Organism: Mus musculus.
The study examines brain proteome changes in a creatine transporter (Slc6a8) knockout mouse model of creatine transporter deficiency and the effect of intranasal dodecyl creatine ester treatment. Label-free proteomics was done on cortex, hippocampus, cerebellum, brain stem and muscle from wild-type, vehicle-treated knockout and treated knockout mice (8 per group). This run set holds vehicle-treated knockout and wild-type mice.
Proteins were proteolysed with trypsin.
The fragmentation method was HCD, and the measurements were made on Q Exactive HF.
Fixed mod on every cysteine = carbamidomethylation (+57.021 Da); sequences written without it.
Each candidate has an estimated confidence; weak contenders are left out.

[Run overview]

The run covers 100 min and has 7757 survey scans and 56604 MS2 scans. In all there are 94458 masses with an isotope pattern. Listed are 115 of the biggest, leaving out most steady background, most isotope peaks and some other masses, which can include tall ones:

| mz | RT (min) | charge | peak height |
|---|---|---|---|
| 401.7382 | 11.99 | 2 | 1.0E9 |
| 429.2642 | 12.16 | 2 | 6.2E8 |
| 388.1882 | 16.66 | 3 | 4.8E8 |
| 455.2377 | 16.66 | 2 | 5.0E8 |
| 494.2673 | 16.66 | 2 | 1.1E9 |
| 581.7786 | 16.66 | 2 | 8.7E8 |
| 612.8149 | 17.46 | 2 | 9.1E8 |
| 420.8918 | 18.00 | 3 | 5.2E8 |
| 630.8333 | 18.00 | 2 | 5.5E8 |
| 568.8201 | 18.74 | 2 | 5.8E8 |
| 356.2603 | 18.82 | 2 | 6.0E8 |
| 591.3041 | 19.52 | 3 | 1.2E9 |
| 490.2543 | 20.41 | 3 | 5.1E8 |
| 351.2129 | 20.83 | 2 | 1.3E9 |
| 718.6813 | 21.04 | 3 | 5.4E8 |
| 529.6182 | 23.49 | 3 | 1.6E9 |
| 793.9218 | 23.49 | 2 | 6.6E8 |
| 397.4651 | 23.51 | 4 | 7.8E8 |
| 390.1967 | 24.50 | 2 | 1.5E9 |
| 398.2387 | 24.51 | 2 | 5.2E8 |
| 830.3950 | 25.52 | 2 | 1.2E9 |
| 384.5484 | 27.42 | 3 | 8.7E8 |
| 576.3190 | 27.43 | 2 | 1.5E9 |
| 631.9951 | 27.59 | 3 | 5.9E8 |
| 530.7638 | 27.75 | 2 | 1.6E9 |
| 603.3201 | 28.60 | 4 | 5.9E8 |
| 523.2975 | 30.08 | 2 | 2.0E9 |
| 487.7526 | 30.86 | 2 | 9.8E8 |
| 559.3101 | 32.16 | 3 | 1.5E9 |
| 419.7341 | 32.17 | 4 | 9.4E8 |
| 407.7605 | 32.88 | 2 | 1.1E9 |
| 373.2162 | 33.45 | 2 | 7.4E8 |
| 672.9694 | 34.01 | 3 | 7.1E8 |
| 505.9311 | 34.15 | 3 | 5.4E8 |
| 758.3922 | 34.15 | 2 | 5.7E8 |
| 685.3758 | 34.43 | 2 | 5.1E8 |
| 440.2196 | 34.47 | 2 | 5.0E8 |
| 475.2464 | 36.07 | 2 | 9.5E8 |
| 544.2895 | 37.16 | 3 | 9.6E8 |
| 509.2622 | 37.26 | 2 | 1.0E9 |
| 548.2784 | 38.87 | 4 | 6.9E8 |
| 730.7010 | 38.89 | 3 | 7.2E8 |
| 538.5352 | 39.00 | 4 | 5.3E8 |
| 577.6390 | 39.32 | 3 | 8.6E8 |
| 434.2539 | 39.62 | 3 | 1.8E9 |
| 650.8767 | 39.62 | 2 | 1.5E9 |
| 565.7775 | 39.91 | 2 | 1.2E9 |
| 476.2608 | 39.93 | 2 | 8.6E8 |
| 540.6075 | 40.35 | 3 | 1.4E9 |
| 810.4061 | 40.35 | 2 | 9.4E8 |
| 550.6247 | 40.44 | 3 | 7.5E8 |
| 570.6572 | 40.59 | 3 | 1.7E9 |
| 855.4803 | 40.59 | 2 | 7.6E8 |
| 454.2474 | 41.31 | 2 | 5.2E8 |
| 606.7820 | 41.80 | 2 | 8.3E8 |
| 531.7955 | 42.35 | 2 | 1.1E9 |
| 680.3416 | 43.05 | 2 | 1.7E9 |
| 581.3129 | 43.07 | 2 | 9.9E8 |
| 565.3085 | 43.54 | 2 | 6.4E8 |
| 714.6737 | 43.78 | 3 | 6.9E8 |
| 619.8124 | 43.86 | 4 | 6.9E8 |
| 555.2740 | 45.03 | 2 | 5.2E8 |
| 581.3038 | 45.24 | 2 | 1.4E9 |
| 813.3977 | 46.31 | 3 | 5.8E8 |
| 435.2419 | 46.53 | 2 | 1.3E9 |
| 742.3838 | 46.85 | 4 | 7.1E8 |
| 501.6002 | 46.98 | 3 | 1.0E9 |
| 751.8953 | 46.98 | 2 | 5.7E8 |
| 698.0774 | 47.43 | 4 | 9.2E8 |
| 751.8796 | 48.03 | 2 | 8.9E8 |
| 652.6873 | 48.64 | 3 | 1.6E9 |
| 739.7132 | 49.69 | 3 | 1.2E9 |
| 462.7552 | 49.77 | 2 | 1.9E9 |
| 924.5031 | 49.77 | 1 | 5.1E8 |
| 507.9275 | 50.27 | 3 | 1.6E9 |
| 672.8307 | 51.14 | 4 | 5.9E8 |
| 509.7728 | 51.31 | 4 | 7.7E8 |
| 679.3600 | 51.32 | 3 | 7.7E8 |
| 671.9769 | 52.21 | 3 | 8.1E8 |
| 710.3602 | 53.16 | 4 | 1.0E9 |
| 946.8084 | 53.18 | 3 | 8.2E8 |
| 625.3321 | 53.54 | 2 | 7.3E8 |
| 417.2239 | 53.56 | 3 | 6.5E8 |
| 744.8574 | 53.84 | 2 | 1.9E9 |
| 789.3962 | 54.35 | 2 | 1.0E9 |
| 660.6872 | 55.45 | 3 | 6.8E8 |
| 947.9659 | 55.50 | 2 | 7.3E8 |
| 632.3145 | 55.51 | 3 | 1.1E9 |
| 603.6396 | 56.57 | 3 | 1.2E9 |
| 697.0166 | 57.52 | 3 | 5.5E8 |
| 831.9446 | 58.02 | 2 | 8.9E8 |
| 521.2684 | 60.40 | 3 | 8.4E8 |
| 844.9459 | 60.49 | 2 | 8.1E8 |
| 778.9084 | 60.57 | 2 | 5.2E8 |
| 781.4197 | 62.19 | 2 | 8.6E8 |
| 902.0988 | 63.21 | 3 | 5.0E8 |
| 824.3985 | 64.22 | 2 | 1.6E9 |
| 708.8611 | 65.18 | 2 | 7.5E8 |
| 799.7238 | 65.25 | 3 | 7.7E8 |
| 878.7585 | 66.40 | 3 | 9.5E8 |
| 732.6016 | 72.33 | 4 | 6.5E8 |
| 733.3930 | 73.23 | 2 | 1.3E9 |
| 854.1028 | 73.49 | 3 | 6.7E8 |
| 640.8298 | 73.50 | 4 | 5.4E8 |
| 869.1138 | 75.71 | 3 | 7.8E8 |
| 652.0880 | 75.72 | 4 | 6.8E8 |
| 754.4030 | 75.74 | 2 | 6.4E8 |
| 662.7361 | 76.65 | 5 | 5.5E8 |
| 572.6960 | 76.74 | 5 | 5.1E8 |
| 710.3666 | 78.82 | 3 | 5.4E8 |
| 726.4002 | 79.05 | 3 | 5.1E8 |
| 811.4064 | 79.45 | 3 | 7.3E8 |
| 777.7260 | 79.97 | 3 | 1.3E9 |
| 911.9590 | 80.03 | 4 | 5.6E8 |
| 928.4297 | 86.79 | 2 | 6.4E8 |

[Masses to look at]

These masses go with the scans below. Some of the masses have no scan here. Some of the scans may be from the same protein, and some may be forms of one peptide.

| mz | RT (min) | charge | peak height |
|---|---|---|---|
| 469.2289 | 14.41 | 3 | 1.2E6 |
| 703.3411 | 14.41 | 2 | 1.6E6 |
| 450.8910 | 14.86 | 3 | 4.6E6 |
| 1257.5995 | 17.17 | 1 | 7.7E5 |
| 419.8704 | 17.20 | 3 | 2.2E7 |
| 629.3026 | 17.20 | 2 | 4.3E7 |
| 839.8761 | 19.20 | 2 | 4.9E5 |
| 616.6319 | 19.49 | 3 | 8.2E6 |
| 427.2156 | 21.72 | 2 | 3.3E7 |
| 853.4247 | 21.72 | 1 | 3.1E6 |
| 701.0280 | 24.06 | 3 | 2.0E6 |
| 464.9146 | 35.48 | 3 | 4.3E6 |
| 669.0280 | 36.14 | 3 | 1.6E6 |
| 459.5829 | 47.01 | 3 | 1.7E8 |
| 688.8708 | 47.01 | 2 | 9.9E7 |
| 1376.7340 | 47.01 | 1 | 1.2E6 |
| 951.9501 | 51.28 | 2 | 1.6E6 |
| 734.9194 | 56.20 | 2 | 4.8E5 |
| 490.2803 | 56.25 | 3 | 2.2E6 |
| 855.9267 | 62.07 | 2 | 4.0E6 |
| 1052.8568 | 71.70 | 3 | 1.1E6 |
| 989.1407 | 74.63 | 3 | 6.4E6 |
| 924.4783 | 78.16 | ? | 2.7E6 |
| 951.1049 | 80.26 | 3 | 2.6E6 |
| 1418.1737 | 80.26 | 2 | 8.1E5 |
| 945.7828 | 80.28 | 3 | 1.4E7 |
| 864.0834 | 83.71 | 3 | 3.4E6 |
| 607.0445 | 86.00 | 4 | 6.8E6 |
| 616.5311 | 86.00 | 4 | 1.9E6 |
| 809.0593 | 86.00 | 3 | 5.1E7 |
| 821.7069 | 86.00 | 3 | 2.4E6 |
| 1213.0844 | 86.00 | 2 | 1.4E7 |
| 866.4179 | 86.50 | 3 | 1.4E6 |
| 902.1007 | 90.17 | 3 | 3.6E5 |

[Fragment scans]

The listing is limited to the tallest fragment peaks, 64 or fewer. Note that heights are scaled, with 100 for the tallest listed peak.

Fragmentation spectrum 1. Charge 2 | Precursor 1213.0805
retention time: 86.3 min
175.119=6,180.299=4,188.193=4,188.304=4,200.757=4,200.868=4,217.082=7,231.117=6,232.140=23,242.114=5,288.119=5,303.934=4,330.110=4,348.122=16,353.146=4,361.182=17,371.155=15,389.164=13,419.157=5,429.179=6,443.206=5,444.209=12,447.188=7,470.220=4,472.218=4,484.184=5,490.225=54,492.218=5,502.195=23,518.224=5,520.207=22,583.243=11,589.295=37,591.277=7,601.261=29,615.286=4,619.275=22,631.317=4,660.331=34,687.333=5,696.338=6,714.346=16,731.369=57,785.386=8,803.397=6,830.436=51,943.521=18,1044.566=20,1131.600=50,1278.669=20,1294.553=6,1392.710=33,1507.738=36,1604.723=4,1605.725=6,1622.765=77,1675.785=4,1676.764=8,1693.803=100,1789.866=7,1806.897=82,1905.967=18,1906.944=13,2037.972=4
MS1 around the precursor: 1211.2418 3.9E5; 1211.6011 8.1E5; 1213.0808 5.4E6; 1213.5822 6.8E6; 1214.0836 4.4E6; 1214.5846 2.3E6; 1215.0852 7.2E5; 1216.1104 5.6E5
Ion assignments: y(1) +R = 175.119, y(2) +G = 232.140, y(3) +E = 361.182, y(4) +E = 490.225, y(5) +V = 589.295, y(6) +A = 660.331, y(7) +A = 731.369, y(8) +V = 830.436, y(9) +I = 943.521, y(10) +T = 1044.566, y(11) +S = 1131.600, y(12) +F = 1278.669, y(13) +N = 1392.710, y(14) +D = 1507.738, y(15) +D = 1622.765, y(16) +A = 1693.803, y(17) +L = 1806.897, y(18) +V = 1905.967, b(4) = 389.164, b(5) +M = 520.207, b(6) +V = 619.275, b(8) +LA = 803.397, b(12) = 1294.553, y(4)-H2O = 472.218, y(15)-NH3 = 1605.725, y(16)-H2O = 1675.785, y(17)-NH3 = 1789.866, b(3)-H2O = 242.114, b(4)-H2O = 371.155, b(5)-H2O = 502.195, b(6)-H2O = 601.261, b(7)-H2O = 714.346, b(8)-H2O = 785.386, a(6) = 591.277, int. SE = 217.082, int. MV = 231.117, int. ASE = 288.119, int. SEM-H2O = 330.110, int. SEM = 348.122, int. ASEM = 419.157, int. SEMV = 447.188
Proposed peptide: TASEMVLADDNFSTIVAAVEEGR (0.99)

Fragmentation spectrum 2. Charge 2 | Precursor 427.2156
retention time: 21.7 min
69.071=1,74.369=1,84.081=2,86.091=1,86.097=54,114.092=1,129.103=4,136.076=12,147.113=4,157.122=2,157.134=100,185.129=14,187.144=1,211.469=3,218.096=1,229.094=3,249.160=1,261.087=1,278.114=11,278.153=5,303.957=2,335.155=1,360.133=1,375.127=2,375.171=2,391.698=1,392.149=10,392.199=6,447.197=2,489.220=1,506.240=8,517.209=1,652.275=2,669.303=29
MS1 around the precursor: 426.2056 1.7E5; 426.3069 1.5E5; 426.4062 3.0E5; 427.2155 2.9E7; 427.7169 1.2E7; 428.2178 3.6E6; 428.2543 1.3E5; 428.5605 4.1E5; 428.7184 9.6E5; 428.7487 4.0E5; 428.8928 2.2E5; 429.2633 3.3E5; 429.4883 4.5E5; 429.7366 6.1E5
Ion assignments: y(1) +K = 147.113, y(2) +M = 278.153, y(3) +N = 392.199, y(4) +N = 506.240, y(5) +Y = 669.303, y(5)^2+ = 335.155, y(6)^2+ +I = 391.698, b(2) +AI = 185.129, y(1)-H2O = 129.103, y(3)-NH3 = 375.171, y(5)-NH3 = 652.275, a(2) = 157.134, int. NN = 229.094, int. YN = 278.114, int. NNM = 360.133, immonium K-NH3 = 84.081, immonium L/I = 86.097, immonium Y = 136.076
Proposed peptide: AIYNNMK (0.99)

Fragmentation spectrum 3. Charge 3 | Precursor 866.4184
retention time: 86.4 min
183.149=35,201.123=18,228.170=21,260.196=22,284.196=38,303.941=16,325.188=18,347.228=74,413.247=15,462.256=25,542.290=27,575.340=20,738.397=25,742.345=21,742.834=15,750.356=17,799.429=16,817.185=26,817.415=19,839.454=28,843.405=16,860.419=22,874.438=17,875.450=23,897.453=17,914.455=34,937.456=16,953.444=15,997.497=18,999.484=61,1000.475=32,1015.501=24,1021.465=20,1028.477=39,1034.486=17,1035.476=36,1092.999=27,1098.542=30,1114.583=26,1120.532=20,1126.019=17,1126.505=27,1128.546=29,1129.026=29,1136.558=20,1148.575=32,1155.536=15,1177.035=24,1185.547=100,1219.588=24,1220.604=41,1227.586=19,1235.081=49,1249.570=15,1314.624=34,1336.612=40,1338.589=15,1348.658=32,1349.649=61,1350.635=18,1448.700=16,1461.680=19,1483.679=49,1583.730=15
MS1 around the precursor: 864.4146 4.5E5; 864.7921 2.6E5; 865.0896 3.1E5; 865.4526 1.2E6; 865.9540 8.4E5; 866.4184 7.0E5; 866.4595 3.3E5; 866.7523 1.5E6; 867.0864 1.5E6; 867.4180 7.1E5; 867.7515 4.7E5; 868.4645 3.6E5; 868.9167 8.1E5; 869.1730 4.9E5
Ion assignments: y(2) +LK = 260.196, y(3) +S = 347.228, y(4) +D = 462.256, y(5) +L = 575.340, y(6) +Y = 738.397, y(7) +T = 839.454, y(8) +C = 999.484, y(9) +V = 1098.542, y(10) +E(na) = 1249.570, y(11) +S = 1336.612, y(12) +F = 1483.679, y(12)^2+ = 742.345, y(18)^2+ = 1028.477, y(19)^2+ +E = 1092.999, y(21)^2+ +NA = 1185.547, y(22)^2+ +V = 1235.081, b(2) +KV = 228.170, b(4) +NA = 413.247, b(5) +E = 542.290, b(8) +GTV = 799.429, b(9) +D = 914.455, b(10) +T = 1015.501, b(11) +V = 1114.583, b(13) +FS = 1348.658, b(14)^2+ +E(na) = 750.356, b(20)^2+ = 1126.019, y(21)-NH3^2+ = 1177.035, b(3)-NH3 = 325.188, b(10)-H2O = 997.497, p-H2O^3+ = 860.419, int. TV = 201.123
Proposed peptide: KVNAEGTVDTVFSEVCTYLDSLK, carrying a sodium ion in place of a proton (+21.982 Da) at an undetermined site (0.90)

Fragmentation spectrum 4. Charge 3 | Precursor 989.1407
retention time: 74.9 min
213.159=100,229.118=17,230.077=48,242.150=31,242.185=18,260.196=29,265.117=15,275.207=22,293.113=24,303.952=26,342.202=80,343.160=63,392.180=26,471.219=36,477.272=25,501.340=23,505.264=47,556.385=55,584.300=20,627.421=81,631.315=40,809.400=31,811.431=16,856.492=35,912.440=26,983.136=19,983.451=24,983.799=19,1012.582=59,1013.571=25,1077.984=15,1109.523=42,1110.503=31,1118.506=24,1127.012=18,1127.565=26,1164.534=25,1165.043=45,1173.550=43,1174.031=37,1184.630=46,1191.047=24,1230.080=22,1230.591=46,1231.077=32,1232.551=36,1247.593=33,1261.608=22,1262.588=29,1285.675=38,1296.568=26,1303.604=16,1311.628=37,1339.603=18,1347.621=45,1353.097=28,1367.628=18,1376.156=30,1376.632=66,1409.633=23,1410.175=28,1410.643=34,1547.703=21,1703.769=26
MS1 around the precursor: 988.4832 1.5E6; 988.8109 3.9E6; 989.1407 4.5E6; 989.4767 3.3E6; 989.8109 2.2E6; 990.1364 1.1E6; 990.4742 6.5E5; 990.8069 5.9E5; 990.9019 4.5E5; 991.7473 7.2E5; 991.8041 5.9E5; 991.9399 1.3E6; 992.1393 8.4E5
Ion assignments: y(2) +KK = 275.207, y(5) +PAL = 556.385, y(6) +A = 627.421, y(8) +ND = 856.492, y(10) +GV = 1012.582, y(12) +GD = 1184.630, y(13) +T = 1285.675, y(21)^2+ = 1110.503, y(23)^2+ +LQ = 1231.077, b(2) +IV = 213.159, b(3) +E = 342.202, b(4) +Y = 505.264, b(26)^2+ = 1410.175, y(12)-NH3^2+ = 584.300, y(24)-H2O^2+ = 1303.604, a(4) = 477.272, p-H2O^3+ = 983.136, p-NH3^3+ = 983.451, int. GDG = 230.077, int. VEY = 392.180
Proposed peptide: IVEYLQSYDEITAMTGDGVNDAPALKK + an aluminium ion in place of three protons (+23.958 Da) (site open) (0.40) or something else (0.60)

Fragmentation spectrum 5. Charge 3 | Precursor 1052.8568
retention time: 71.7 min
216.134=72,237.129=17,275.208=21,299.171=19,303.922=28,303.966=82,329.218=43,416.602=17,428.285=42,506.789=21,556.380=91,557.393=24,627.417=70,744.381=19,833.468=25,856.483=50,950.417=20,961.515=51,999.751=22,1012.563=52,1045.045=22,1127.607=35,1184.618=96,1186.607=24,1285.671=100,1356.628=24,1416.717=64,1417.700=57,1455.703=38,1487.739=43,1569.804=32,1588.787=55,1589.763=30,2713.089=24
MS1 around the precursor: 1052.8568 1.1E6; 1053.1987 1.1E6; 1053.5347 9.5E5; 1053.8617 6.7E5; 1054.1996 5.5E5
Ion assignments: y(2) +KK = 275.208, y(5) +PAL = 556.380, y(6) +A = 627.417, y(8) +ND = 856.483, y(10) +GV = 1012.563, y(10)^2+ = 506.789, y(11) +D = 1127.607, y(12) +G = 1184.618, y(13) +T = 1285.671, y(14) +M = 1416.717, y(15) +A = 1487.739, y(15)^2+ = 744.381, y(16) +T = 1588.787, b(2) +SK = 216.134, b(3) +I = 329.218, b(4) +V = 428.285, b(7) +EYL = 833.468, b(12) = 1455.703, y(25)-NH3^2+ = 1356.628
Proposed peptide: SKIVEYLQSYDEITAMTGDGVNDAPALKK (0.90)

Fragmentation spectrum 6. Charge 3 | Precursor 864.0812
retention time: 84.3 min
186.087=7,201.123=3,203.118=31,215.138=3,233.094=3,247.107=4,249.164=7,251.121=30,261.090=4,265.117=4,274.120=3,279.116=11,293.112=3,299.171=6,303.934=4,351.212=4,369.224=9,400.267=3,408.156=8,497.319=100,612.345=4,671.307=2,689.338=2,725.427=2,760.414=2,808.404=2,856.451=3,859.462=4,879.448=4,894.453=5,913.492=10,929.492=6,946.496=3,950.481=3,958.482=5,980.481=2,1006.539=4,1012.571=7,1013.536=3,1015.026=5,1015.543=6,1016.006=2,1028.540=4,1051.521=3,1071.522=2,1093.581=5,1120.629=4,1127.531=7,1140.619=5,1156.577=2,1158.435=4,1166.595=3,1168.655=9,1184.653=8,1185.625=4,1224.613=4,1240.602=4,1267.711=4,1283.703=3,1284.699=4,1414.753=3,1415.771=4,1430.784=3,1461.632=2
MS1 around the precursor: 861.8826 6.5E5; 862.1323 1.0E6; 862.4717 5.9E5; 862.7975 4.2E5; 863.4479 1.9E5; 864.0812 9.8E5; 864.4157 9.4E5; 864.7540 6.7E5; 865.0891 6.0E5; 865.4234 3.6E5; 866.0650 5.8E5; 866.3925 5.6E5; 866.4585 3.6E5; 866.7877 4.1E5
Ion assignments: y(3) +PRK = 400.267, y(4) +P = 497.319, y(4)^2+ = 249.164, y(5) +D = 612.345, y(6) +L = 725.427, y(8) +GM(ox) = 929.492, y(9) +V = 1028.540, y(11) +GV = 1184.653, y(12) +V = 1283.703, y(13) +F = 1430.784, y(20)^2+ = 1156.577, b(2) +FM = 279.116, b(3) +E = 408.156, a(2) = 251.121, int. LT = 215.138, int. ME-CO = 233.094, int. ME = 261.090, int. EY-CO = 265.117, int. EY = 293.112, int. PPR = 351.212, y(12) iso1 = 1284.699
Proposed peptide: FMEYEMDLTFVGVVGM(ox)LDPPRK (0.50) or FMEYEM(ox)DLTFVGVVGMLDPPRK (0.50)

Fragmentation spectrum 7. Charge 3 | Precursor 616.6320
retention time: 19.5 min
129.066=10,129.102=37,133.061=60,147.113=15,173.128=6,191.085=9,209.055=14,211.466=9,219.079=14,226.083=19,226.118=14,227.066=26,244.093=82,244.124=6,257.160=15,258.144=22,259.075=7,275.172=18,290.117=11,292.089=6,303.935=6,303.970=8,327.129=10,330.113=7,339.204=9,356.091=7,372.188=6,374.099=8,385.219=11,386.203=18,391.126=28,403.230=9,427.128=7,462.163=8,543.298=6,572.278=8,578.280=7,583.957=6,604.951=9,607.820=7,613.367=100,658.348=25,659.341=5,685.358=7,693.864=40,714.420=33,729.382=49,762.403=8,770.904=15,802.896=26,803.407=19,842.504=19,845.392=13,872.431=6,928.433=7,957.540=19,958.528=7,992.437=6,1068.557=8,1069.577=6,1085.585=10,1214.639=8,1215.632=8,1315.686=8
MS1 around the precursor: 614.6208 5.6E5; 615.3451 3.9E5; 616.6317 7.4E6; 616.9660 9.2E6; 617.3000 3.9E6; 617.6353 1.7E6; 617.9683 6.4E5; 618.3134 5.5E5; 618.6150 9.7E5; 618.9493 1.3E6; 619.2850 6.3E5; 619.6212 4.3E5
Ion assignments: y(1) +K = 147.113, y(2) +Q = 275.172, y(3) +Q = 403.230, y(5) +PL = 613.367, y(6) +T = 714.420, y(7) +K = 842.504, y(8) +D = 957.540, y(9) +Q = 1085.585, y(9)^2+ = 543.298, y(10) +E = 1214.639, y(10)^2+ = 607.820, y(11) +T = 1315.686, y(11)^2+ = 658.348, y(12)^2+ +A = 693.864, y(13)^2+ +A = 729.382, y(14)^2+ +M(ox) = 802.896, b(2) +DQ = 244.093, b(3) +M(ox) = 391.126, b(4) +A = 462.163, y(1)-H2O = 129.102, y(2)-H2O = 257.160, y(2)-NH3 = 258.144, y(3)-H2O = 385.219, y(3)-NH3 = 386.203, y(9)-NH3 = 1068.557, y(12)-NH3^2+ = 685.358, y(14)-CH4SO^2+ = 770.904, b(2)-H2O = 226.083, b(2)-NH3 = 227.066, b(3)-CH4SO = 327.129, b(3)-NH3 = 374.099, int. M(ox)A-CO = 191.085, int. M(ox)A = 219.079, int. M(ox)AA = 290.117, int. PLQ = 339.204, int. QDK = 372.188, y(10) iso1 = 1215.632
Proposed peptide: DQM(ox)AATEQDKTPLQQK (0.99)

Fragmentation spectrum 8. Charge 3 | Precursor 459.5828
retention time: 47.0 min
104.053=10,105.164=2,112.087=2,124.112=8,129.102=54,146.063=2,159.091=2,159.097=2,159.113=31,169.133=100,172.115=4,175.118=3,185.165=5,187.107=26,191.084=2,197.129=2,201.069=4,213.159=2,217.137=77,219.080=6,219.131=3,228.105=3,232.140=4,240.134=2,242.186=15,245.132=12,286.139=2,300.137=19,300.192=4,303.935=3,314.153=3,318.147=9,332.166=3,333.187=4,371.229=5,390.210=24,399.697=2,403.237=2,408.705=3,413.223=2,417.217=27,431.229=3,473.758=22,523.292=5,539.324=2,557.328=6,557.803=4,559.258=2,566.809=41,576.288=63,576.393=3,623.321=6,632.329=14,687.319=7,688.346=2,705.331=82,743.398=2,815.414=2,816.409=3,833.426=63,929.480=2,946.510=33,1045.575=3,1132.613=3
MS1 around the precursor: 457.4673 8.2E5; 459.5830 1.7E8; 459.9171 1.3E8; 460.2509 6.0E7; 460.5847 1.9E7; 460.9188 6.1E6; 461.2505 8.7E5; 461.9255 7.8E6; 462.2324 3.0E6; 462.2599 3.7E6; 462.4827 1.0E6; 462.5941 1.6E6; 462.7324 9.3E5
Ion assignments: y(1) +R = 175.118, y(2) +G = 232.140, y(3) +T = 333.187, y(4) +G = 390.210, y(5) +W = 576.288, y(6) +E = 705.331, y(7) +K = 833.426, y(7)^2+ = 417.217, y(8) +I = 946.510, y(8)^2+ = 473.758, y(9) +V = 1045.575, y(9)^2+ = 523.292, y(10) +S = 1132.613, y(10)^2+ = 566.809, y(11)^2+ +M = 632.329, b(2) +IM = 245.132, b(3) +S = 332.166, b(4) +V = 431.229, y(5)-NH3 = 559.258, y(6)-H2O = 687.319, y(7)-H2O = 815.414, y(7)-NH3^2+ = 408.705, y(8)-NH3 = 929.480, y(10)-H2O^2+ = 557.803, y(11)-H2O^2+ = 623.321, b(3)-H2O = 314.153, b(4)-H2O = 413.223, a(2) = 217.137, a(4) = 403.237, int. SV-CO = 159.113, int. VI-CO = 185.165, int. SV = 187.107, int. MS-CO = 191.084, int. MS-H2O = 201.069, int. VI = 213.159, int. MS = 219.080, int. IK = 242.186, int. MSV-H2O = 300.137, int. SVI = 300.192, int. MSV = 318.147, int. IKE = 371.229, immonium M = 104.053, immonium R-NH3 = 112.087, immonium W = 159.091
Proposed peptide: IMSVIKEWGTGR (0.99)

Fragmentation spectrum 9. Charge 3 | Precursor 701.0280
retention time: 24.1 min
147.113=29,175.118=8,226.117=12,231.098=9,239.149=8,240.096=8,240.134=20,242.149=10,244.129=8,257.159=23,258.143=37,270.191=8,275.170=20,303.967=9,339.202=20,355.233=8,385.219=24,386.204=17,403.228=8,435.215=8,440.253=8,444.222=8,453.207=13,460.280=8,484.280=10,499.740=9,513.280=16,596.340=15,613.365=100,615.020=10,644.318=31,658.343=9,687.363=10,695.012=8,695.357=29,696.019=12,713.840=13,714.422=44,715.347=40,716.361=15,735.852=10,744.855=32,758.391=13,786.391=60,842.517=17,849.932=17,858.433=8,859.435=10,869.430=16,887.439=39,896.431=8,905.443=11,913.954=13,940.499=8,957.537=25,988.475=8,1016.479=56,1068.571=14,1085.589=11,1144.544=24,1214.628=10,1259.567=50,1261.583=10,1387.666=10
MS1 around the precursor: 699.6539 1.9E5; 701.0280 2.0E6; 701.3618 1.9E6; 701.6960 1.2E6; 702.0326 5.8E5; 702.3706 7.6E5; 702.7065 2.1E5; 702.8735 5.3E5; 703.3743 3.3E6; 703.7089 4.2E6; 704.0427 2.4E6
Compared with scan 7, the neutral mass is about 253.19 Da heavier. The peaks in common include scan 7's y(3), y(5), y(6), y(7), y(8), y(9), y(10) and y(11)^2+. Moved by the same mass: scan 7's b(3) to 644.318 (b(5) here), b(4) to 715.347 (b(6) here).
Ion assignments: y(1) +K = 147.113, y(2) +Q = 275.170, y(3) +Q = 403.228, y(5) +PL = 613.365, y(6) +T = 714.422, y(7) +K = 842.517, y(8) +D = 957.537, y(9) +Q = 1085.589, y(10) +E = 1214.628, y(11)^2+ +T = 658.343, b(2) +IR = 270.191, b(3) +D = 385.219, b(4) +Q = 513.280, b(5) +M = 644.318, b(6) +A = 715.347, b(7) +A = 786.391, b(8) +T = 887.439, b(8)^2+ = 444.222, b(9) +E = 1016.479, b(10) +Q = 1144.544, b(11) +D = 1259.567, b(12) +K = 1387.666, b(13)^2+ +T = 744.855, b(15)^2+ +PL = 849.932, b(16)^2+ +Q = 913.954, y(2)-H2O = 257.159, y(2)-NH3 = 258.143, y(3)-NH3 = 386.204, y(5)-NH3 = 596.340, y(8)-NH3 = 940.499, y(9)-NH3 = 1068.571, b(8)-H2O = 869.430, b(8)-H2O^2+ = 435.215, b(9)-H2O^2+ = 499.740, b(13)-H2O^2+ = 735.852, b(16)-NH3^2+ = 905.443, a(6) = 687.363, a(7) = 758.391, p-NH3^3+ = 695.357, int. TE = 231.098, int. LQ = 242.149, int. DK = 244.129, int. PLQ = 339.202
Proposed peptide: IRDQMAATEQDKTPLQQK (0.98)

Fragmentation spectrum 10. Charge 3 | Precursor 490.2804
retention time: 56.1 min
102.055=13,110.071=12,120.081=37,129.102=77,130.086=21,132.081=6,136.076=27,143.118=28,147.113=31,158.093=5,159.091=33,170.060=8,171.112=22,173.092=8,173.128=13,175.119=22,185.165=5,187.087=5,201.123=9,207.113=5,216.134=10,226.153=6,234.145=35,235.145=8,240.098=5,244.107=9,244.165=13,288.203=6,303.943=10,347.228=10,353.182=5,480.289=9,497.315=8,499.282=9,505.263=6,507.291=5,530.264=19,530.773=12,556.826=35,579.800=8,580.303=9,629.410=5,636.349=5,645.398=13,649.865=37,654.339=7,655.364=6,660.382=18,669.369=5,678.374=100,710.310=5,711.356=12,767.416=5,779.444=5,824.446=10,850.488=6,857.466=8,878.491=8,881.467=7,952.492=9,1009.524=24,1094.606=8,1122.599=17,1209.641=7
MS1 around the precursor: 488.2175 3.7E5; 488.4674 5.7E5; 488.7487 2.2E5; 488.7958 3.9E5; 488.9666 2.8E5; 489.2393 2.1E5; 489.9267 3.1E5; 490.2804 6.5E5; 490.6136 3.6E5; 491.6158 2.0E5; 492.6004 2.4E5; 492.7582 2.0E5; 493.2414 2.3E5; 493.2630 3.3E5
Ion assignments: y(1) +K = 147.113, y(2) +S = 234.145, y(3) +L = 347.228, y(6) +LGQ = 645.398, y(8) +PD = 857.466, y(9)^2+ +R = 507.291, y(10)^2+ +V = 556.826, y(11)^2+ +W = 649.865, y(12)^2+ +G = 678.374, b(2) +LG = 171.112, b(7) = 824.446, b(10) +LGQ = 1122.599, y(1)-H2O = 129.102, y(1)-NH3 = 130.086, y(2)-H2O = 216.134, y(12)-H2O^2+ = 669.369, a(2) = 143.118, a(10) = 1094.606, int. LS-CO = 173.128, int. LS = 201.123, int. GW = 244.107, immonium W = 159.091
Proposed peptide: LGWVRPDLGQLSK (0.99)

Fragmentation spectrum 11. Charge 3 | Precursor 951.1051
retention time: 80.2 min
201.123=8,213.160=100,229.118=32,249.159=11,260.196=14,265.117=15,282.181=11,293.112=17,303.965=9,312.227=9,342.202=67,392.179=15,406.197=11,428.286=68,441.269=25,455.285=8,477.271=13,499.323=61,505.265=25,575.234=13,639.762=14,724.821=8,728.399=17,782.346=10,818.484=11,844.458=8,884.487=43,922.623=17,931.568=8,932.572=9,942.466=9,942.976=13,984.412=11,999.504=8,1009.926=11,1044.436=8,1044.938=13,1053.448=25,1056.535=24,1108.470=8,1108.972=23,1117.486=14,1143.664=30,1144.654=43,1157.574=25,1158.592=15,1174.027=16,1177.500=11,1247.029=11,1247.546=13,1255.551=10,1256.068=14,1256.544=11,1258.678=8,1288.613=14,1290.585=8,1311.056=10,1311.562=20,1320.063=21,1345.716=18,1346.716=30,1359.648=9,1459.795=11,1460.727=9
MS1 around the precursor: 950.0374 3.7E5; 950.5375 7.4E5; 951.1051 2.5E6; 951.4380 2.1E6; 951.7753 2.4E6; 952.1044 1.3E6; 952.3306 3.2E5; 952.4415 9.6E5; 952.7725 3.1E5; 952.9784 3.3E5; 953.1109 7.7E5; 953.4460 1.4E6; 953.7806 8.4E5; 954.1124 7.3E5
Ion assignments: y(2) +LK = 260.196, y(4) +PA = 428.286, y(5) +A = 499.323, y(7) +ND = 728.399, y(9) +GV = 884.487, y(10) +D = 999.504, y(11) +G = 1056.535, y(12) +T = 1157.574, y(13) +M = 1288.613, y(14) +A = 1359.648, y(15) +T = 1460.727, y(19)^2+ = 1009.926, y(20)^2+ +S = 1053.448, y(21)^2+ +Q = 1117.486, y(22)^2+ +L = 1174.027, y(23)^2+ +Y = 1255.551, y(24)^2+ +E = 1320.063, b(2) +IV = 213.160, b(3) +E = 342.202, b(4) +Y = 505.265, y(20)-H2O^2+ = 1044.436, y(20)-NH3^2+ = 1044.938, y(21)-H2O^2+ = 1108.470, y(21)-NH3^2+ = 1108.972, y(23)-NH3^2+ = 1247.029, y(24)-H2O^2+ = 1311.056, y(24)-NH3^2+ = 1311.562, a(4) = 477.271, int. VE-CO = 201.123, int. VE = 229.118, int. EY-CO = 265.117, int. PAL = 282.181, int. EY = 293.112, int. VEY = 392.179, int. EYL = 406.197
Proposed peptide: IVEYLQSYDEITAMTGDGVNDAPALK, carrying a calcium ion in place of two protons (+37.947 Da) at an undetermined site (0.90)

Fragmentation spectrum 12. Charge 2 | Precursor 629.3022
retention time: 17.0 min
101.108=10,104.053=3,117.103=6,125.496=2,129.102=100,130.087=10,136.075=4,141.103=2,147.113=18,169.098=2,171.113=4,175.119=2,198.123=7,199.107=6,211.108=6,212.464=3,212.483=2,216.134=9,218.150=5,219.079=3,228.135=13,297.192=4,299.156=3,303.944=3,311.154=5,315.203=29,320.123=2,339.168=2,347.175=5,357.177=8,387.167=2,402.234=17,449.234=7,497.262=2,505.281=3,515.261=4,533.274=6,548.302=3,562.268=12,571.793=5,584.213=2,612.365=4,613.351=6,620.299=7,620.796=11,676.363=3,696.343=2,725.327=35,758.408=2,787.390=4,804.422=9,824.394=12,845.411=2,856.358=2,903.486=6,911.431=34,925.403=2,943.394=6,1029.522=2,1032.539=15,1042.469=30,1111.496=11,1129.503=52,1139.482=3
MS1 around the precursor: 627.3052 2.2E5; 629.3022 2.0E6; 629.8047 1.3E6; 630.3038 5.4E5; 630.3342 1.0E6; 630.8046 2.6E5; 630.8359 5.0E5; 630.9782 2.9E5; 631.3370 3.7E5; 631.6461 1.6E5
Ion assignments: y(1) +K = 147.113, y(2) +A = 218.150, y(3) +P = 315.203, y(4) +S = 402.234, y(5) +C = 562.268, y(6) +Y = 725.327, y(7) +V = 824.394, y(8) +S = 911.431, y(9) +M = 1042.469, y(10) +S = 1129.503, b(2) +KS = 216.134, b(3) +M = 347.175, b(5) +SV = 533.274, b(6) +Y = 696.343, b(8) +CS = 943.394, b(10) +PA = 1111.496, y(1)-H2O = 129.102, y(1)-NH3 = 130.087, y(3)-H2O = 297.192, b(2)-H2O = 198.123, b(2)-NH3 = 199.107, b(5)-H2O = 515.261, a(1) = 101.108, a(5) = 505.281, p-H2O^2+ = 620.299, p-NH3^2+ = 620.796, int. PA-CO = 141.103, int. PA = 169.098, int. SM = 219.079, immonium M = 104.053, immonium Y = 136.075
Proposed peptide: KSMSVYCSPAK (0.99)

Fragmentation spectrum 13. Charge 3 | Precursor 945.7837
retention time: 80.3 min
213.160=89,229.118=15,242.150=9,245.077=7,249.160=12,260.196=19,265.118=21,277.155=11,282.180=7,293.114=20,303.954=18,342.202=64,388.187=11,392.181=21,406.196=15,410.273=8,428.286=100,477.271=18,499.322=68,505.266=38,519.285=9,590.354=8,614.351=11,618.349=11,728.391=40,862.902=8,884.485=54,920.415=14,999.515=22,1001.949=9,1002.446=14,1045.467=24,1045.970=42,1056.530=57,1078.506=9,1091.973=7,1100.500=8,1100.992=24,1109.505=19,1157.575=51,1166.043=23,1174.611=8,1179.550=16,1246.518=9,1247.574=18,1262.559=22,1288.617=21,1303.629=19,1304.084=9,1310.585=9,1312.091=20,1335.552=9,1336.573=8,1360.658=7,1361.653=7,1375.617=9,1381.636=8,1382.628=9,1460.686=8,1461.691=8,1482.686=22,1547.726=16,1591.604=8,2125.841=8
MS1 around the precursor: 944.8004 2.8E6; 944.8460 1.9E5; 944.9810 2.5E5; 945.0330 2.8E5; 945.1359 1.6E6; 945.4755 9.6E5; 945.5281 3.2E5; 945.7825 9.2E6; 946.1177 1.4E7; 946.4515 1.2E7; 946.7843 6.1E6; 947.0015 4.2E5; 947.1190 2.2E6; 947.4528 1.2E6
Against scan 11, this peptide measures about 15.96 Da lighter. Recurring here: scan 11's y(4), y(5), y(7), y(9), y(10), y(11), y(12) and y(13). Moved by the same mass, divided by the ion's charge: that scan's y(19)^2+ to 1001.949, y(20)^2+ to 1045.467, y(21)^2+ to 1109.505, y(22)^2+ to 1166.043, y(23)^2+ to 1247.574.
Ion assignments: y(2) +LK = 260.196, y(4) +PA = 428.286, y(5) +A = 499.322, y(6) +D = 614.351, y(7) +N = 728.391, y(9) +GV = 884.485, y(10) +D = 999.515, y(11) +G = 1056.530, y(12) +T = 1157.575, y(13) +M = 1288.617, y(15) +TA = 1460.686, y(17)^2+ +E(na)I = 862.902, y(18)^2+ +D = 920.415, y(19)^2+ +Y = 1001.949, y(20)^2+ +S = 1045.467, y(21)^2+ +Q = 1109.505, y(22)^2+ +L = 1166.043, y(23)^2+ +Y = 1247.574, y(24)^2+ +E = 1312.091, b(2) +IV = 213.160, b(3) +E = 342.202, b(4) +Y = 505.266, b(5) +L = 618.349, b(10) = 1262.559, b(11) +I = 1375.617, b(13) +TA = 1547.726, y(4)-H2O = 410.273, y(21)-H2O^2+ = 1100.500, y(21)-NH3^2+ = 1100.992, a(4) = 477.271, a(5) = 590.354, int. VE = 229.118, int. LQ = 242.150, int. YL-CO = 249.160, int. EY-CO = 265.118, int. YL = 277.155, int. PAL = 282.180, int. EY = 293.114, int. EYL-H2O = 388.187, int. VEY = 392.181, int. EYL = 406.196, y(19)^2+ iso1 = 1002.446, y(20)^2+ iso1 = 1045.970, y(15) iso1 = 1461.691
Proposed peptide: IVEYLQSYDEITAMTGDGVNDAPALK with a sodium ion in place of a proton (+21.982 Da) (unlocalised) (0.90)

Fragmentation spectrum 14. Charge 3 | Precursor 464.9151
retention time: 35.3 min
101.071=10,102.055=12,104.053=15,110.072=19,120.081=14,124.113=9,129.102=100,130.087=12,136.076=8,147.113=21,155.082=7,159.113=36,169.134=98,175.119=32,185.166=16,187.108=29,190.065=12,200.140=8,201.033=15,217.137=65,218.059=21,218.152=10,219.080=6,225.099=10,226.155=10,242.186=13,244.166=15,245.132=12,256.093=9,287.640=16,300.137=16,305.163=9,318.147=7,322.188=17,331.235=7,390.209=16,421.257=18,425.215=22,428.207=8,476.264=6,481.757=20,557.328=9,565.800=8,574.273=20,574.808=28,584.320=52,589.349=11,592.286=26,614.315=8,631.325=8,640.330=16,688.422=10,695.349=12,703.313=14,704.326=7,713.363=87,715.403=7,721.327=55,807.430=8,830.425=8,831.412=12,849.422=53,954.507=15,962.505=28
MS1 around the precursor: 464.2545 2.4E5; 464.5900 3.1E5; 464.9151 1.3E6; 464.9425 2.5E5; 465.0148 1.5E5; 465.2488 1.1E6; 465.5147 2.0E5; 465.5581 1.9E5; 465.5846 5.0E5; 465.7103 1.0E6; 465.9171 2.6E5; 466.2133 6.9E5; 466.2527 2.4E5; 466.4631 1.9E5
Compared with scan 8, this peptide measures about 16.00 Da heavier. Recurring here: that scan's b(2), y(1) and y(4). Moved by the same mass, divided by the ion's charge: that scan's y(5) to 592.286, y(6) to 721.327, y(7) to 849.422, y(7)^2+ to 425.215, y(8) to 962.505.
Ion assignments: y(1) +R = 175.119, y(4) +GTG = 390.209, y(5) +W(ox) = 592.286, y(6) +E = 721.327, y(7) +K = 849.422, y(7)^2+ = 425.215, y(8) +I = 962.505, y(8)^2+ = 481.757, y(10)^2+ +SV = 574.808, y(11)^2+ +M = 640.330, b(2) +IM = 245.132, y(5)-H2O = 574.273, y(5)-H2O^2+ = 287.640, y(6)-H2O = 703.313, y(7)-H2O = 831.412, y(10)-H2O^2+ = 565.800, y(11)-H2O^2+ = 631.325, a(2) = 217.137, int. MSV-H2O = 300.137, int. MSV = 318.147, immonium E = 102.055, immonium M = 104.053
Proposed peptide: IMSVIKEW(ox)GTGR (0.90)

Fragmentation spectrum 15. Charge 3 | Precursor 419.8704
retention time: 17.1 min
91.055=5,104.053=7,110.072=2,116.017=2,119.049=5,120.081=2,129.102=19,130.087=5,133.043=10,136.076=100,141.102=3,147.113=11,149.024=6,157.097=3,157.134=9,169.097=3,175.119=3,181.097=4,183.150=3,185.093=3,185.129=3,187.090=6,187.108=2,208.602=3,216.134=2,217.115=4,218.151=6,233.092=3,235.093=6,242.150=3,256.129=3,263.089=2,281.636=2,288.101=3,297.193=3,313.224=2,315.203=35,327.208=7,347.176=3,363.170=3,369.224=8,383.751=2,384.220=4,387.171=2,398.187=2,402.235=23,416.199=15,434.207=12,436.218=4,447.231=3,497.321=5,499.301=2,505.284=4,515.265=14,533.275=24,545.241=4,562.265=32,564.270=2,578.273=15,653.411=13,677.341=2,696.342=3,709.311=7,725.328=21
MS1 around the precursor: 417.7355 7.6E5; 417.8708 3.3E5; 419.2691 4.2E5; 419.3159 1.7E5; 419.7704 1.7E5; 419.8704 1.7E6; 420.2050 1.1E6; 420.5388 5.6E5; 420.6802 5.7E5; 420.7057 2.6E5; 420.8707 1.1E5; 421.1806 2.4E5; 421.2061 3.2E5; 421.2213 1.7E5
The same neutral mass as scan 12, at another charge and at about the same time. Recurring here: that scan's b(5), b(6), y(1), y(2), y(3), y(4), y(5) and y(6).
Ion assignments: y(1) +K = 147.113, y(2) +A = 218.151, y(3) +P = 315.203, y(4) +S = 402.235, y(5) +C = 562.265, y(5)^2+ = 281.636, y(6) +Y = 725.328, y(6)^2+ = 363.170, b(2) +KS = 216.134, b(3) +M = 347.176, b(4) +S = 434.207, b(5) +V = 533.275, b(6) +Y = 696.342, y(1)-H2O = 129.102, y(1)-NH3 = 130.087, y(3)-H2O = 297.193, y(5)-NH3 = 545.241, b(4)-H2O = 416.199, b(4)-H2O^2+ = 208.602, b(5)-H2O = 515.265, a(5) = 505.284, int. PA-CO = 141.102, int. SP-CO = 157.097, int. PA = 169.097, int. SP = 185.093, int. SV = 187.108, int. SPA = 256.129, immonium M = 104.053, immonium C(cam) = 133.043, immonium Y = 136.076
Proposed peptide: KSMSVYCSPAK (0.99)

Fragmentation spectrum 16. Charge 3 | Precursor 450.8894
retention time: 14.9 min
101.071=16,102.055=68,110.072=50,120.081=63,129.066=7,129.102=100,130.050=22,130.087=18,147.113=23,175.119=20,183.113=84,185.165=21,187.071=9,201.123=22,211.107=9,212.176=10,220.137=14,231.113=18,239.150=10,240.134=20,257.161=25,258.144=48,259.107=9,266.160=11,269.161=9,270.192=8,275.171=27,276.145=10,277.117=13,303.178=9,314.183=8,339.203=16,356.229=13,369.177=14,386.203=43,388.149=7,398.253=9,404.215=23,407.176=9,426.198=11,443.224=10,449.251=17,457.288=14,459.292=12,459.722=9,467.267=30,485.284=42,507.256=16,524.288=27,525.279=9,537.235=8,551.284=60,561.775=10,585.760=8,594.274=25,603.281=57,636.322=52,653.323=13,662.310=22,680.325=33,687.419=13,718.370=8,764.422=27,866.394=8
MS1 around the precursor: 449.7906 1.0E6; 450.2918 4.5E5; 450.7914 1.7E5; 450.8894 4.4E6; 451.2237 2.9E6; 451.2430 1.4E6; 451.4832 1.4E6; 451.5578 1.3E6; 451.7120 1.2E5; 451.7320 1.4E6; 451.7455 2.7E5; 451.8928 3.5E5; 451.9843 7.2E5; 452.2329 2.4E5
Ion assignments: y(1) +K = 147.113, y(2) +Q = 275.171, y(3) +E = 404.215, y(4) +F = 551.284, y(4)^2+ = 276.145, y(5) +E = 680.325, y(7) +GE = 866.394, y(9)^2+ +KQ = 561.775, y(1)-H2O = 129.102, y(1)-NH3 = 130.087, y(2)-H2O = 257.161, y(2)-NH3 = 258.144, y(3)-H2O = 386.203, y(5)-H2O = 662.310, b(2)-H2O = 211.107, b(3)-H2O = 339.203, b(5)-H2O = 524.288, b(6)-H2O = 653.323, a(1) = 102.055, a(2) = 201.123, int. GE = 187.071, int. EF-H2O = 259.107, int. EF = 277.117, int. KQG = 314.183, int. VKQ = 356.229, int. KQGE = 443.224, immonium Q = 101.071, immonium F = 120.081
Proposed peptide: EVKQGEEFEQK (0.99)

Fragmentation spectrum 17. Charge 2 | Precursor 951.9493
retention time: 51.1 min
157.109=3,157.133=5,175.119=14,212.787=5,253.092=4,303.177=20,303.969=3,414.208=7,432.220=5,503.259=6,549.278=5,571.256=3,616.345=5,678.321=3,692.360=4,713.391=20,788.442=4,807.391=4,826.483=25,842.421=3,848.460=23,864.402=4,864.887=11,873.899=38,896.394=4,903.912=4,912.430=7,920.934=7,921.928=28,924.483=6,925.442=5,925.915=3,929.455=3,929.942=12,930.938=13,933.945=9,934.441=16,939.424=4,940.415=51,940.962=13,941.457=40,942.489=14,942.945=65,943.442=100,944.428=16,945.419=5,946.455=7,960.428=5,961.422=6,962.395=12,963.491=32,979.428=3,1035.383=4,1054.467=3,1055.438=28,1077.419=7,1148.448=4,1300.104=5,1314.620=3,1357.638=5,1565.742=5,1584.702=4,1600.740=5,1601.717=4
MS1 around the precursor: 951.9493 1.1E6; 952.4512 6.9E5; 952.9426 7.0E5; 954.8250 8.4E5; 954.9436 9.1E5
Ion assignments: y(1) +R = 175.119, y(2) +Q = 303.177, y(3) +E = 432.220, y(4) +A = 503.259, y(5) +L = 616.345, y(6) +P = 713.391, y(7) +L = 826.483, y(8) +D(na) = 963.491, b(5) = 549.278, b(6) +E = 678.321, b(8) +FD = 940.415, b(9) +D(na) = 1077.419, b(14) = 1600.740, b(15)^2+ +Q = 864.887, y(1)-H2O = 157.109, y(3)-H2O = 414.208, y(8)-NH3 = 946.455, b(7)-H2O = 807.391, p-H2O^2+ = 942.945, p-NH3^2+ = 943.442
Proposed peptide: AYTGREFDDLPLAEQR plus a sodium ion in place of a proton (+21.982 Da), site not determined (0.90)

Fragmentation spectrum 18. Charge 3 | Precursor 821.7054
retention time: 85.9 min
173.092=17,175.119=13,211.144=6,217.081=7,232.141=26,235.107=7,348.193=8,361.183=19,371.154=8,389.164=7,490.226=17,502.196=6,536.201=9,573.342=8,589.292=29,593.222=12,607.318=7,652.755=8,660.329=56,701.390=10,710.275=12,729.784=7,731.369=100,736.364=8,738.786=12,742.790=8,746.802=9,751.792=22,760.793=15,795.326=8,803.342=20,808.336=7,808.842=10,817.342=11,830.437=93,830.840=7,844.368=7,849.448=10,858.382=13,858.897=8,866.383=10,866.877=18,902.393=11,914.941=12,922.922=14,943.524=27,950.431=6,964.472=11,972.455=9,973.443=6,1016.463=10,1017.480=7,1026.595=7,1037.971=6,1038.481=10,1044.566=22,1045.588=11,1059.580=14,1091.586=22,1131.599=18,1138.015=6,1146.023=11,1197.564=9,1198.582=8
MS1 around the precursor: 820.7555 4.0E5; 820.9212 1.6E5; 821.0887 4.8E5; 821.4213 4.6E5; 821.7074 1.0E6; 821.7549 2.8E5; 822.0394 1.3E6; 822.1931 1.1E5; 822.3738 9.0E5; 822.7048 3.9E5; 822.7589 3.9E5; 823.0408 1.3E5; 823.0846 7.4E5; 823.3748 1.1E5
Relative to scan 1, the neutral mass is about 37.95 Da heavier. Recurring here: scan 1's y(4), y(5), y(6), y(7), y(8), y(9), y(10) and y(11).
Ion assignments: y(1) +R = 175.119, y(2) +G = 232.141, y(3) +E = 361.183, y(4) +E = 490.226, y(5) +V = 589.292, y(6) +A = 660.329, y(7) +A = 731.369, y(8) +V = 830.437, y(9) +I = 943.524, y(10) +T = 1044.566, y(11) +S = 1131.599, y(16)^2+ = 866.383, y(17)^2+ +L = 922.922, y(18)^2+ +V = 972.455, y(19)^2+ +M = 1037.971, y(21)^2+ +SE = 1146.023, b(2) +TA = 173.092, b(4) +SE = 389.164, b(4)-H2O = 371.154, b(5)-H2O = 502.196, int. SE = 217.081, int. FS = 235.107, y(19)^2+ iso1 = 1038.481
Proposed peptide: TASEMVLADDNFSTIVAAVEEGR with a calcium ion in place of two protons (+37.947 Da); the site is not settled (0.90)

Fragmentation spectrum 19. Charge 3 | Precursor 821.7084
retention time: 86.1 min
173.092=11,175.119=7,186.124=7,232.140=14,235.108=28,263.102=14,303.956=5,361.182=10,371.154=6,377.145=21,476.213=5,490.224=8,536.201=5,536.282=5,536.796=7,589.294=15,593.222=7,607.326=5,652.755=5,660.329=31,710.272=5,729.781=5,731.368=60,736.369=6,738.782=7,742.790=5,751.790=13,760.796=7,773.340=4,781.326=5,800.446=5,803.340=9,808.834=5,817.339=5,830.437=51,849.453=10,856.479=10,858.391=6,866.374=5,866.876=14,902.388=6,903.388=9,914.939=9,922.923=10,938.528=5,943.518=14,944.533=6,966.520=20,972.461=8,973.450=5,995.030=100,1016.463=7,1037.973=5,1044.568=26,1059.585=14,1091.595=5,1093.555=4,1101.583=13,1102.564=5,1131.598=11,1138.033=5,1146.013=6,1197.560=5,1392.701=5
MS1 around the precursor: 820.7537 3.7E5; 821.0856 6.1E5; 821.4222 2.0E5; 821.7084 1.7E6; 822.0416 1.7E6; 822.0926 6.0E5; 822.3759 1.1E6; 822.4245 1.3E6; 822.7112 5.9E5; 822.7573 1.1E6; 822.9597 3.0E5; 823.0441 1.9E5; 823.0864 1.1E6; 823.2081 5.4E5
Relative to scan 1, this peptide measures about 37.96 Da heavier. Shared peaks include that scan's y(5), y(6), y(7), y(8), y(9), y(10), y(11) and y(13).
Ion assignments: y(1) +R = 175.119, y(2) +G = 232.140, y(3) +E = 361.182, y(4) +E = 490.224, y(5) +V = 589.294, y(6) +A = 660.329, y(7) +A = 731.368, y(8) +V = 830.437, y(9) +I = 943.518, y(10) +T = 1044.568, y(11) +S = 1131.598, y(13) +NF = 1392.701, y(16)^2+ +AD(k)D = 866.374, y(17)^2+ +L = 922.923, y(18)^2+ +V = 972.461, y(19)^2+ +M = 1037.973, y(21)^2+ +SE = 1146.013, b(2) +TA = 173.092, b(4)-H2O = 371.154, int. FS = 235.108, int. DNF = 377.145
Proposed peptide: TASEMVLADDNFSTIVAAVEEGR with a potassium ion in place of a proton (+37.956 Da) (unlocalised) (0.90)

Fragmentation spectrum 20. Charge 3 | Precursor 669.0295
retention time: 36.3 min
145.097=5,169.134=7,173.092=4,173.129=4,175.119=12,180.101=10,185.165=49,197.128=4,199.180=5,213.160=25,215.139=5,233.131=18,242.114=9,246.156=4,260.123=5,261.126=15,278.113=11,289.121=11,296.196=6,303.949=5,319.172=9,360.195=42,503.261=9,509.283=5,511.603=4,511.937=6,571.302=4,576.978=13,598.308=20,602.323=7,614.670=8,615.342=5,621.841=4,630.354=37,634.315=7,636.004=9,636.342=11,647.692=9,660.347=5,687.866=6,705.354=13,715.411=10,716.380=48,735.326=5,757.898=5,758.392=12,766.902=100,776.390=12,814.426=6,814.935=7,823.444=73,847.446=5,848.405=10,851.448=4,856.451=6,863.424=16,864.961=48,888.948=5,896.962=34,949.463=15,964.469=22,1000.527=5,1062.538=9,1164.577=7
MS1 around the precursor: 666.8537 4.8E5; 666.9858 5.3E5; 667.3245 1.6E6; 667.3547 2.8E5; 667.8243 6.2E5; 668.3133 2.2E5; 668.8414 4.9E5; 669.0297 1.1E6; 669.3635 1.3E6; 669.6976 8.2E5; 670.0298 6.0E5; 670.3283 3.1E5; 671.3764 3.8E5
Ion assignments: y(1) +R = 175.119, y(9)^2+ = 509.283, y(11)^2+ +NK = 630.354, y(12)^2+ +D = 687.866, y(13)^2+ +G = 716.380, y(14)^2+ +T = 766.902, y(15)^2+ +I = 823.444, y(16)^2+ +M(ox) = 896.962, y(16)^3+ = 598.308, y(17)^3+ +I = 636.004, b(2) +VI = 213.160, b(3) +M(ox) = 360.195, y(9)-NH3 = 1000.527, y(11)-NH3^2+ = 621.841, y(14)-H2O^2+ = 757.898, y(14)-NH3^2+ = 758.392, y(15)-NH3^2+ = 814.935, y(16)-CH4SO^2+ = 864.961, b(3)-CH4SO = 296.196, a(2) = 185.165, p-CH4SO^3+ = 647.692, int. TA-CO = 145.097, int. TA = 173.092, int. IT-H2O = 197.128, int. IT = 215.139, int. IM(ox)-CO = 233.131, int. IM(ox) = 261.126, y(17)^3+ iso1 = 636.342
Proposed peptide: VIM(ox)ITGDNKGTAIAICRR (0.90)

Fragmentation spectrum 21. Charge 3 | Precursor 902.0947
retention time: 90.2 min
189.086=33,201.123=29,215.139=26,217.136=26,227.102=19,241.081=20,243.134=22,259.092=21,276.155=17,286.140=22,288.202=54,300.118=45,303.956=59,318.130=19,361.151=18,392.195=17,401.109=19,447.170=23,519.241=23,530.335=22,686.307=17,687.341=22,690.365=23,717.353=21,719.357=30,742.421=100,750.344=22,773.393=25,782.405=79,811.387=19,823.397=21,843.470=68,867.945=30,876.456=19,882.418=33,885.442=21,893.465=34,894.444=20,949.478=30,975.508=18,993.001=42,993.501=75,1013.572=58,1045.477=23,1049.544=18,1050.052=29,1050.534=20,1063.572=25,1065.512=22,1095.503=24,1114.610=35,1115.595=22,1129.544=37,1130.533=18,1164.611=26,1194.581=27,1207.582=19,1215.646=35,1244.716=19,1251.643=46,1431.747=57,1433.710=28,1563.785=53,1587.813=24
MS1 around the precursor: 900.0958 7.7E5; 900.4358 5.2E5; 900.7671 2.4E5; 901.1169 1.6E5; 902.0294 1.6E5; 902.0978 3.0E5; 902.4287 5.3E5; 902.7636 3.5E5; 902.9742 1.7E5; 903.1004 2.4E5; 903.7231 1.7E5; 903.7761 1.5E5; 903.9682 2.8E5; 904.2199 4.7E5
Ion assignments: y(4) = 530.335, y(6) +PD = 742.421, y(7) +T = 843.470, y(9) +GL = 1013.572, y(10) +T = 1114.610, y(11) +T = 1215.646, y(13) +SE = 1431.747, y(15) +GV = 1587.813, y(16)^2+ +F = 867.945, y(17)^2+ +Y = 949.478, y(18)^2+ +S = 993.001, y(19)^2+ +L = 1049.544, y(20)^2+ +C = 1129.544, b(2) +ST = 189.086, b(3) +E = 318.130, b(4) +E = 447.170, b(3)-H2O = 300.118, int. CLS = 361.151, y(18)^2+ iso1 = 993.501, y(19)^2+ iso1 = 1050.052
Proposed peptide: STEECLSYFGVSETTGLTPDQVKR (0.99)

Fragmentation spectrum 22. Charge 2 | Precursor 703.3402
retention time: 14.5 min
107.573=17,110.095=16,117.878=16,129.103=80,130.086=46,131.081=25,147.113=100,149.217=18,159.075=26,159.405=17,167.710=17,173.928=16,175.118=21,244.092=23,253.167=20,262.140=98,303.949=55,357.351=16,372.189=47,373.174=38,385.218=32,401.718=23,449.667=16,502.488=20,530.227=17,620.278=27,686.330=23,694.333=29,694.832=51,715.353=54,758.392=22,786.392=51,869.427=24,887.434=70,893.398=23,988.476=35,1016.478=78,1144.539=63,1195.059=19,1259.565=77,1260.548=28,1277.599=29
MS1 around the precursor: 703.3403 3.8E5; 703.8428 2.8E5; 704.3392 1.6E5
Compared with scan 9, the neutral mass is about 695.40 Da lighter. The peaks in common include that scan's b(3), b(6), b(7), b(8), b(9), b(10), b(11) and y(1). Shifted by that mass: scan 9's y(8) to 262.140 (y(2) here).
Ion assignments: y(1) +K = 147.113, y(2) +D = 262.140, y(8) = 893.398, b(3) +IRD = 385.218, b(6) +QMA = 715.353, b(7) +A = 786.392, b(8) +T = 887.434, b(9) +E = 1016.478, b(10) +Q = 1144.539, b(11) +D = 1259.565, y(1)-H2O = 129.103, y(1)-NH3 = 130.086, y(3)-H2O = 372.189, y(3)-NH3 = 373.174, b(2)-NH3 = 253.167, b(8)-H2O = 869.427, a(7) = 758.392, p-H2O^2+ = 694.333, p-NH3^2+ = 694.832, int. DQ = 244.092
Proposed peptide: IRDQMAATEQDK (0.99)

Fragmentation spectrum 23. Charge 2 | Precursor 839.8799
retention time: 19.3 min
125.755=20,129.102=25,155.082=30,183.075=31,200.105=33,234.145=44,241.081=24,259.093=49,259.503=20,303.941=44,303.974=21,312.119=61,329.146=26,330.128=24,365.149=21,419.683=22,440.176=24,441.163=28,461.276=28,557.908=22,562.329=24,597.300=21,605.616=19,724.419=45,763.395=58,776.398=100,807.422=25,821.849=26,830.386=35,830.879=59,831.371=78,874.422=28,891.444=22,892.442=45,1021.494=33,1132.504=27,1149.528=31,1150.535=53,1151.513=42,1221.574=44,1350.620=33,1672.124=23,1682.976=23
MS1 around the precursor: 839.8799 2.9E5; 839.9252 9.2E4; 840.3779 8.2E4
Ion assignments: no ion series assigned
Proposed peptide: no confident match

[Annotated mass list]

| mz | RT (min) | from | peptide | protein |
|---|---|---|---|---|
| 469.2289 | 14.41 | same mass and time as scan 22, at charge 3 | IRDQMAATEQDK | Atp2a1 |
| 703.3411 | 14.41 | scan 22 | IRDQMAATEQDK | Atp2a1 |
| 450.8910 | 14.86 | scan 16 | EVKQGEEFEQK | Ak1 |
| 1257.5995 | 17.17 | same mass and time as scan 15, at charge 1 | KSMSVYCSPAK | Atp2a1 |
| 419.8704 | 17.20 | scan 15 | KSMSVYCSPAK | Atp2a1 |
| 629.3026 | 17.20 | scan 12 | KSMSVYCSPAK | Atp2a1 |
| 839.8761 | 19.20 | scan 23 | unassigned | - |
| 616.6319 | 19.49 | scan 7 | DQM(ox)AATEQDKTPLQQK | Atp2a1 |
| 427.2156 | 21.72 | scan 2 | AIYNNMK | Atp2a1 (or a close relative) |
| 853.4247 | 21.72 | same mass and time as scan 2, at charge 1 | AIYNNMK | Atp2a1 (or a close relative) |
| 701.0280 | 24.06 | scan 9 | IRDQMAATEQDKTPLQQK | Atp2a1 |
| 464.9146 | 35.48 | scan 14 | IMSVIKEW(ox)GTGR | Atp2a1 |
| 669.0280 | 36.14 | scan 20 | VIM(ox)ITGDNKGTAIAICRR | Atp2a1 |
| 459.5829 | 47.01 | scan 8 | IMSVIKEWGTGR | Atp2a1 |
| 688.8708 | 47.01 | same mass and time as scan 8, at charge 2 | IMSVIKEWGTGR | Atp2a1 |
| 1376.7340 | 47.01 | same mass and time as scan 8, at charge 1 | IMSVIKEWGTGR | Atp2a1 |
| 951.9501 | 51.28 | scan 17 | AYTGREFDDLPLAEQR plus a sodium ion in place of a proton (+21.982 Da), site not determined | Atp2a1 |
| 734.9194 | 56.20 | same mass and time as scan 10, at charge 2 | LGWVRPDLGQLSK | Ndufa8 |
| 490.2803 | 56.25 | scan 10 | LGWVRPDLGQLSK | Ndufa8 |
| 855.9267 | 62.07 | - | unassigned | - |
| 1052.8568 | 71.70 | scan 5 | SKIVEYLQSYDEITAMTGDGVNDAPALKK | Atp2a1 |
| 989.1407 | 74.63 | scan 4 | IVEYLQSYDEITAMTGDGVNDAPALKK and an aluminium ion in place of three protons (+23.958 Da), position not fixed by the fragments (only a guess) | Atp2a1, if the peptide is right |
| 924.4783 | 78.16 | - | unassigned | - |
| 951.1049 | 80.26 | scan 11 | IVEYLQSYDEITAMTGDGVNDAPALK and a calcium ion in place of two protons (+37.947 Da), position not fixed by the fragments | Atp2a1 |
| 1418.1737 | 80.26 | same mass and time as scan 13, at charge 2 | IVEYLQSYDEITAMTGDGVNDAPALK plus a sodium ion in place of a proton (+21.982 Da), site not determined | Atp2a1 |
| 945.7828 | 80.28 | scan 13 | IVEYLQSYDEITAMTGDGVNDAPALK plus a sodium ion in place of a proton (+21.982 Da), site not determined | Atp2a1 |
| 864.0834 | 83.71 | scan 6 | FMEYEMDLTFVGVVGM(ox)LDPPRK (site uncertain) | Atp2a1 |
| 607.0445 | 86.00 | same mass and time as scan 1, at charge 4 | TASEMVLADDNFSTIVAAVEEGR | Atp2a1 (or a close relative) |
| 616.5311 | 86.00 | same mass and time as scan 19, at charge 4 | TASEMVLADDNFSTIVAAVEEGR with a potassium ion in place of a proton (+37.956 Da) (unlocalised) | Atp2a1 (or a close relative) |
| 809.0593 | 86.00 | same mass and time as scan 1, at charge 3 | TASEMVLADDNFSTIVAAVEEGR | Atp2a1 (or a close relative) |
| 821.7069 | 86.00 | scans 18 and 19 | TASEMVLADDNFSTIVAAVEEGR with a potassium ion in place of a proton (+37.956 Da) (unlocalised) | Atp2a1 (or a close relative) |
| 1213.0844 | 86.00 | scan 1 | TASEMVLADDNFSTIVAAVEEGR | Atp2a1 (or a close relative) |
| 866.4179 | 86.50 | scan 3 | KVNAEGTVDTVFSEVCTYLDSLK plus a sodium ion in place of a proton (+21.982 Da), site not determined | Ak1 |
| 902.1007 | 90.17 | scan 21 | STEECLSYFGVSETTGLTPDQVKR | Atp2a1 |

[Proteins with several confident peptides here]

- Scans 1, 2, 5, 6, 7, 8, 9, 11, 12, 13, 14, 15, 17, 18, 19, 20, 21 and 22: 13 peptides of Sarcoplasmic/endoplasmic reticulum calcium ATPase 1 (Atp2a1, Q8R429). These scans cover residues 8-31, 235-252, 492-502, 545-556, 584-605, 621-638, 652-667, 685-713 and 729-758 of its 994 residues. 2 of the peptides could also come from a close relative. Scan 4 may belong here too.
- Scans 3 and 16: 2 peptides of Adenylate kinase isoenzyme 1 (Ak1, Q9R0Y5). These scans cover residues 98-108 and 172-194 of its 194 residues.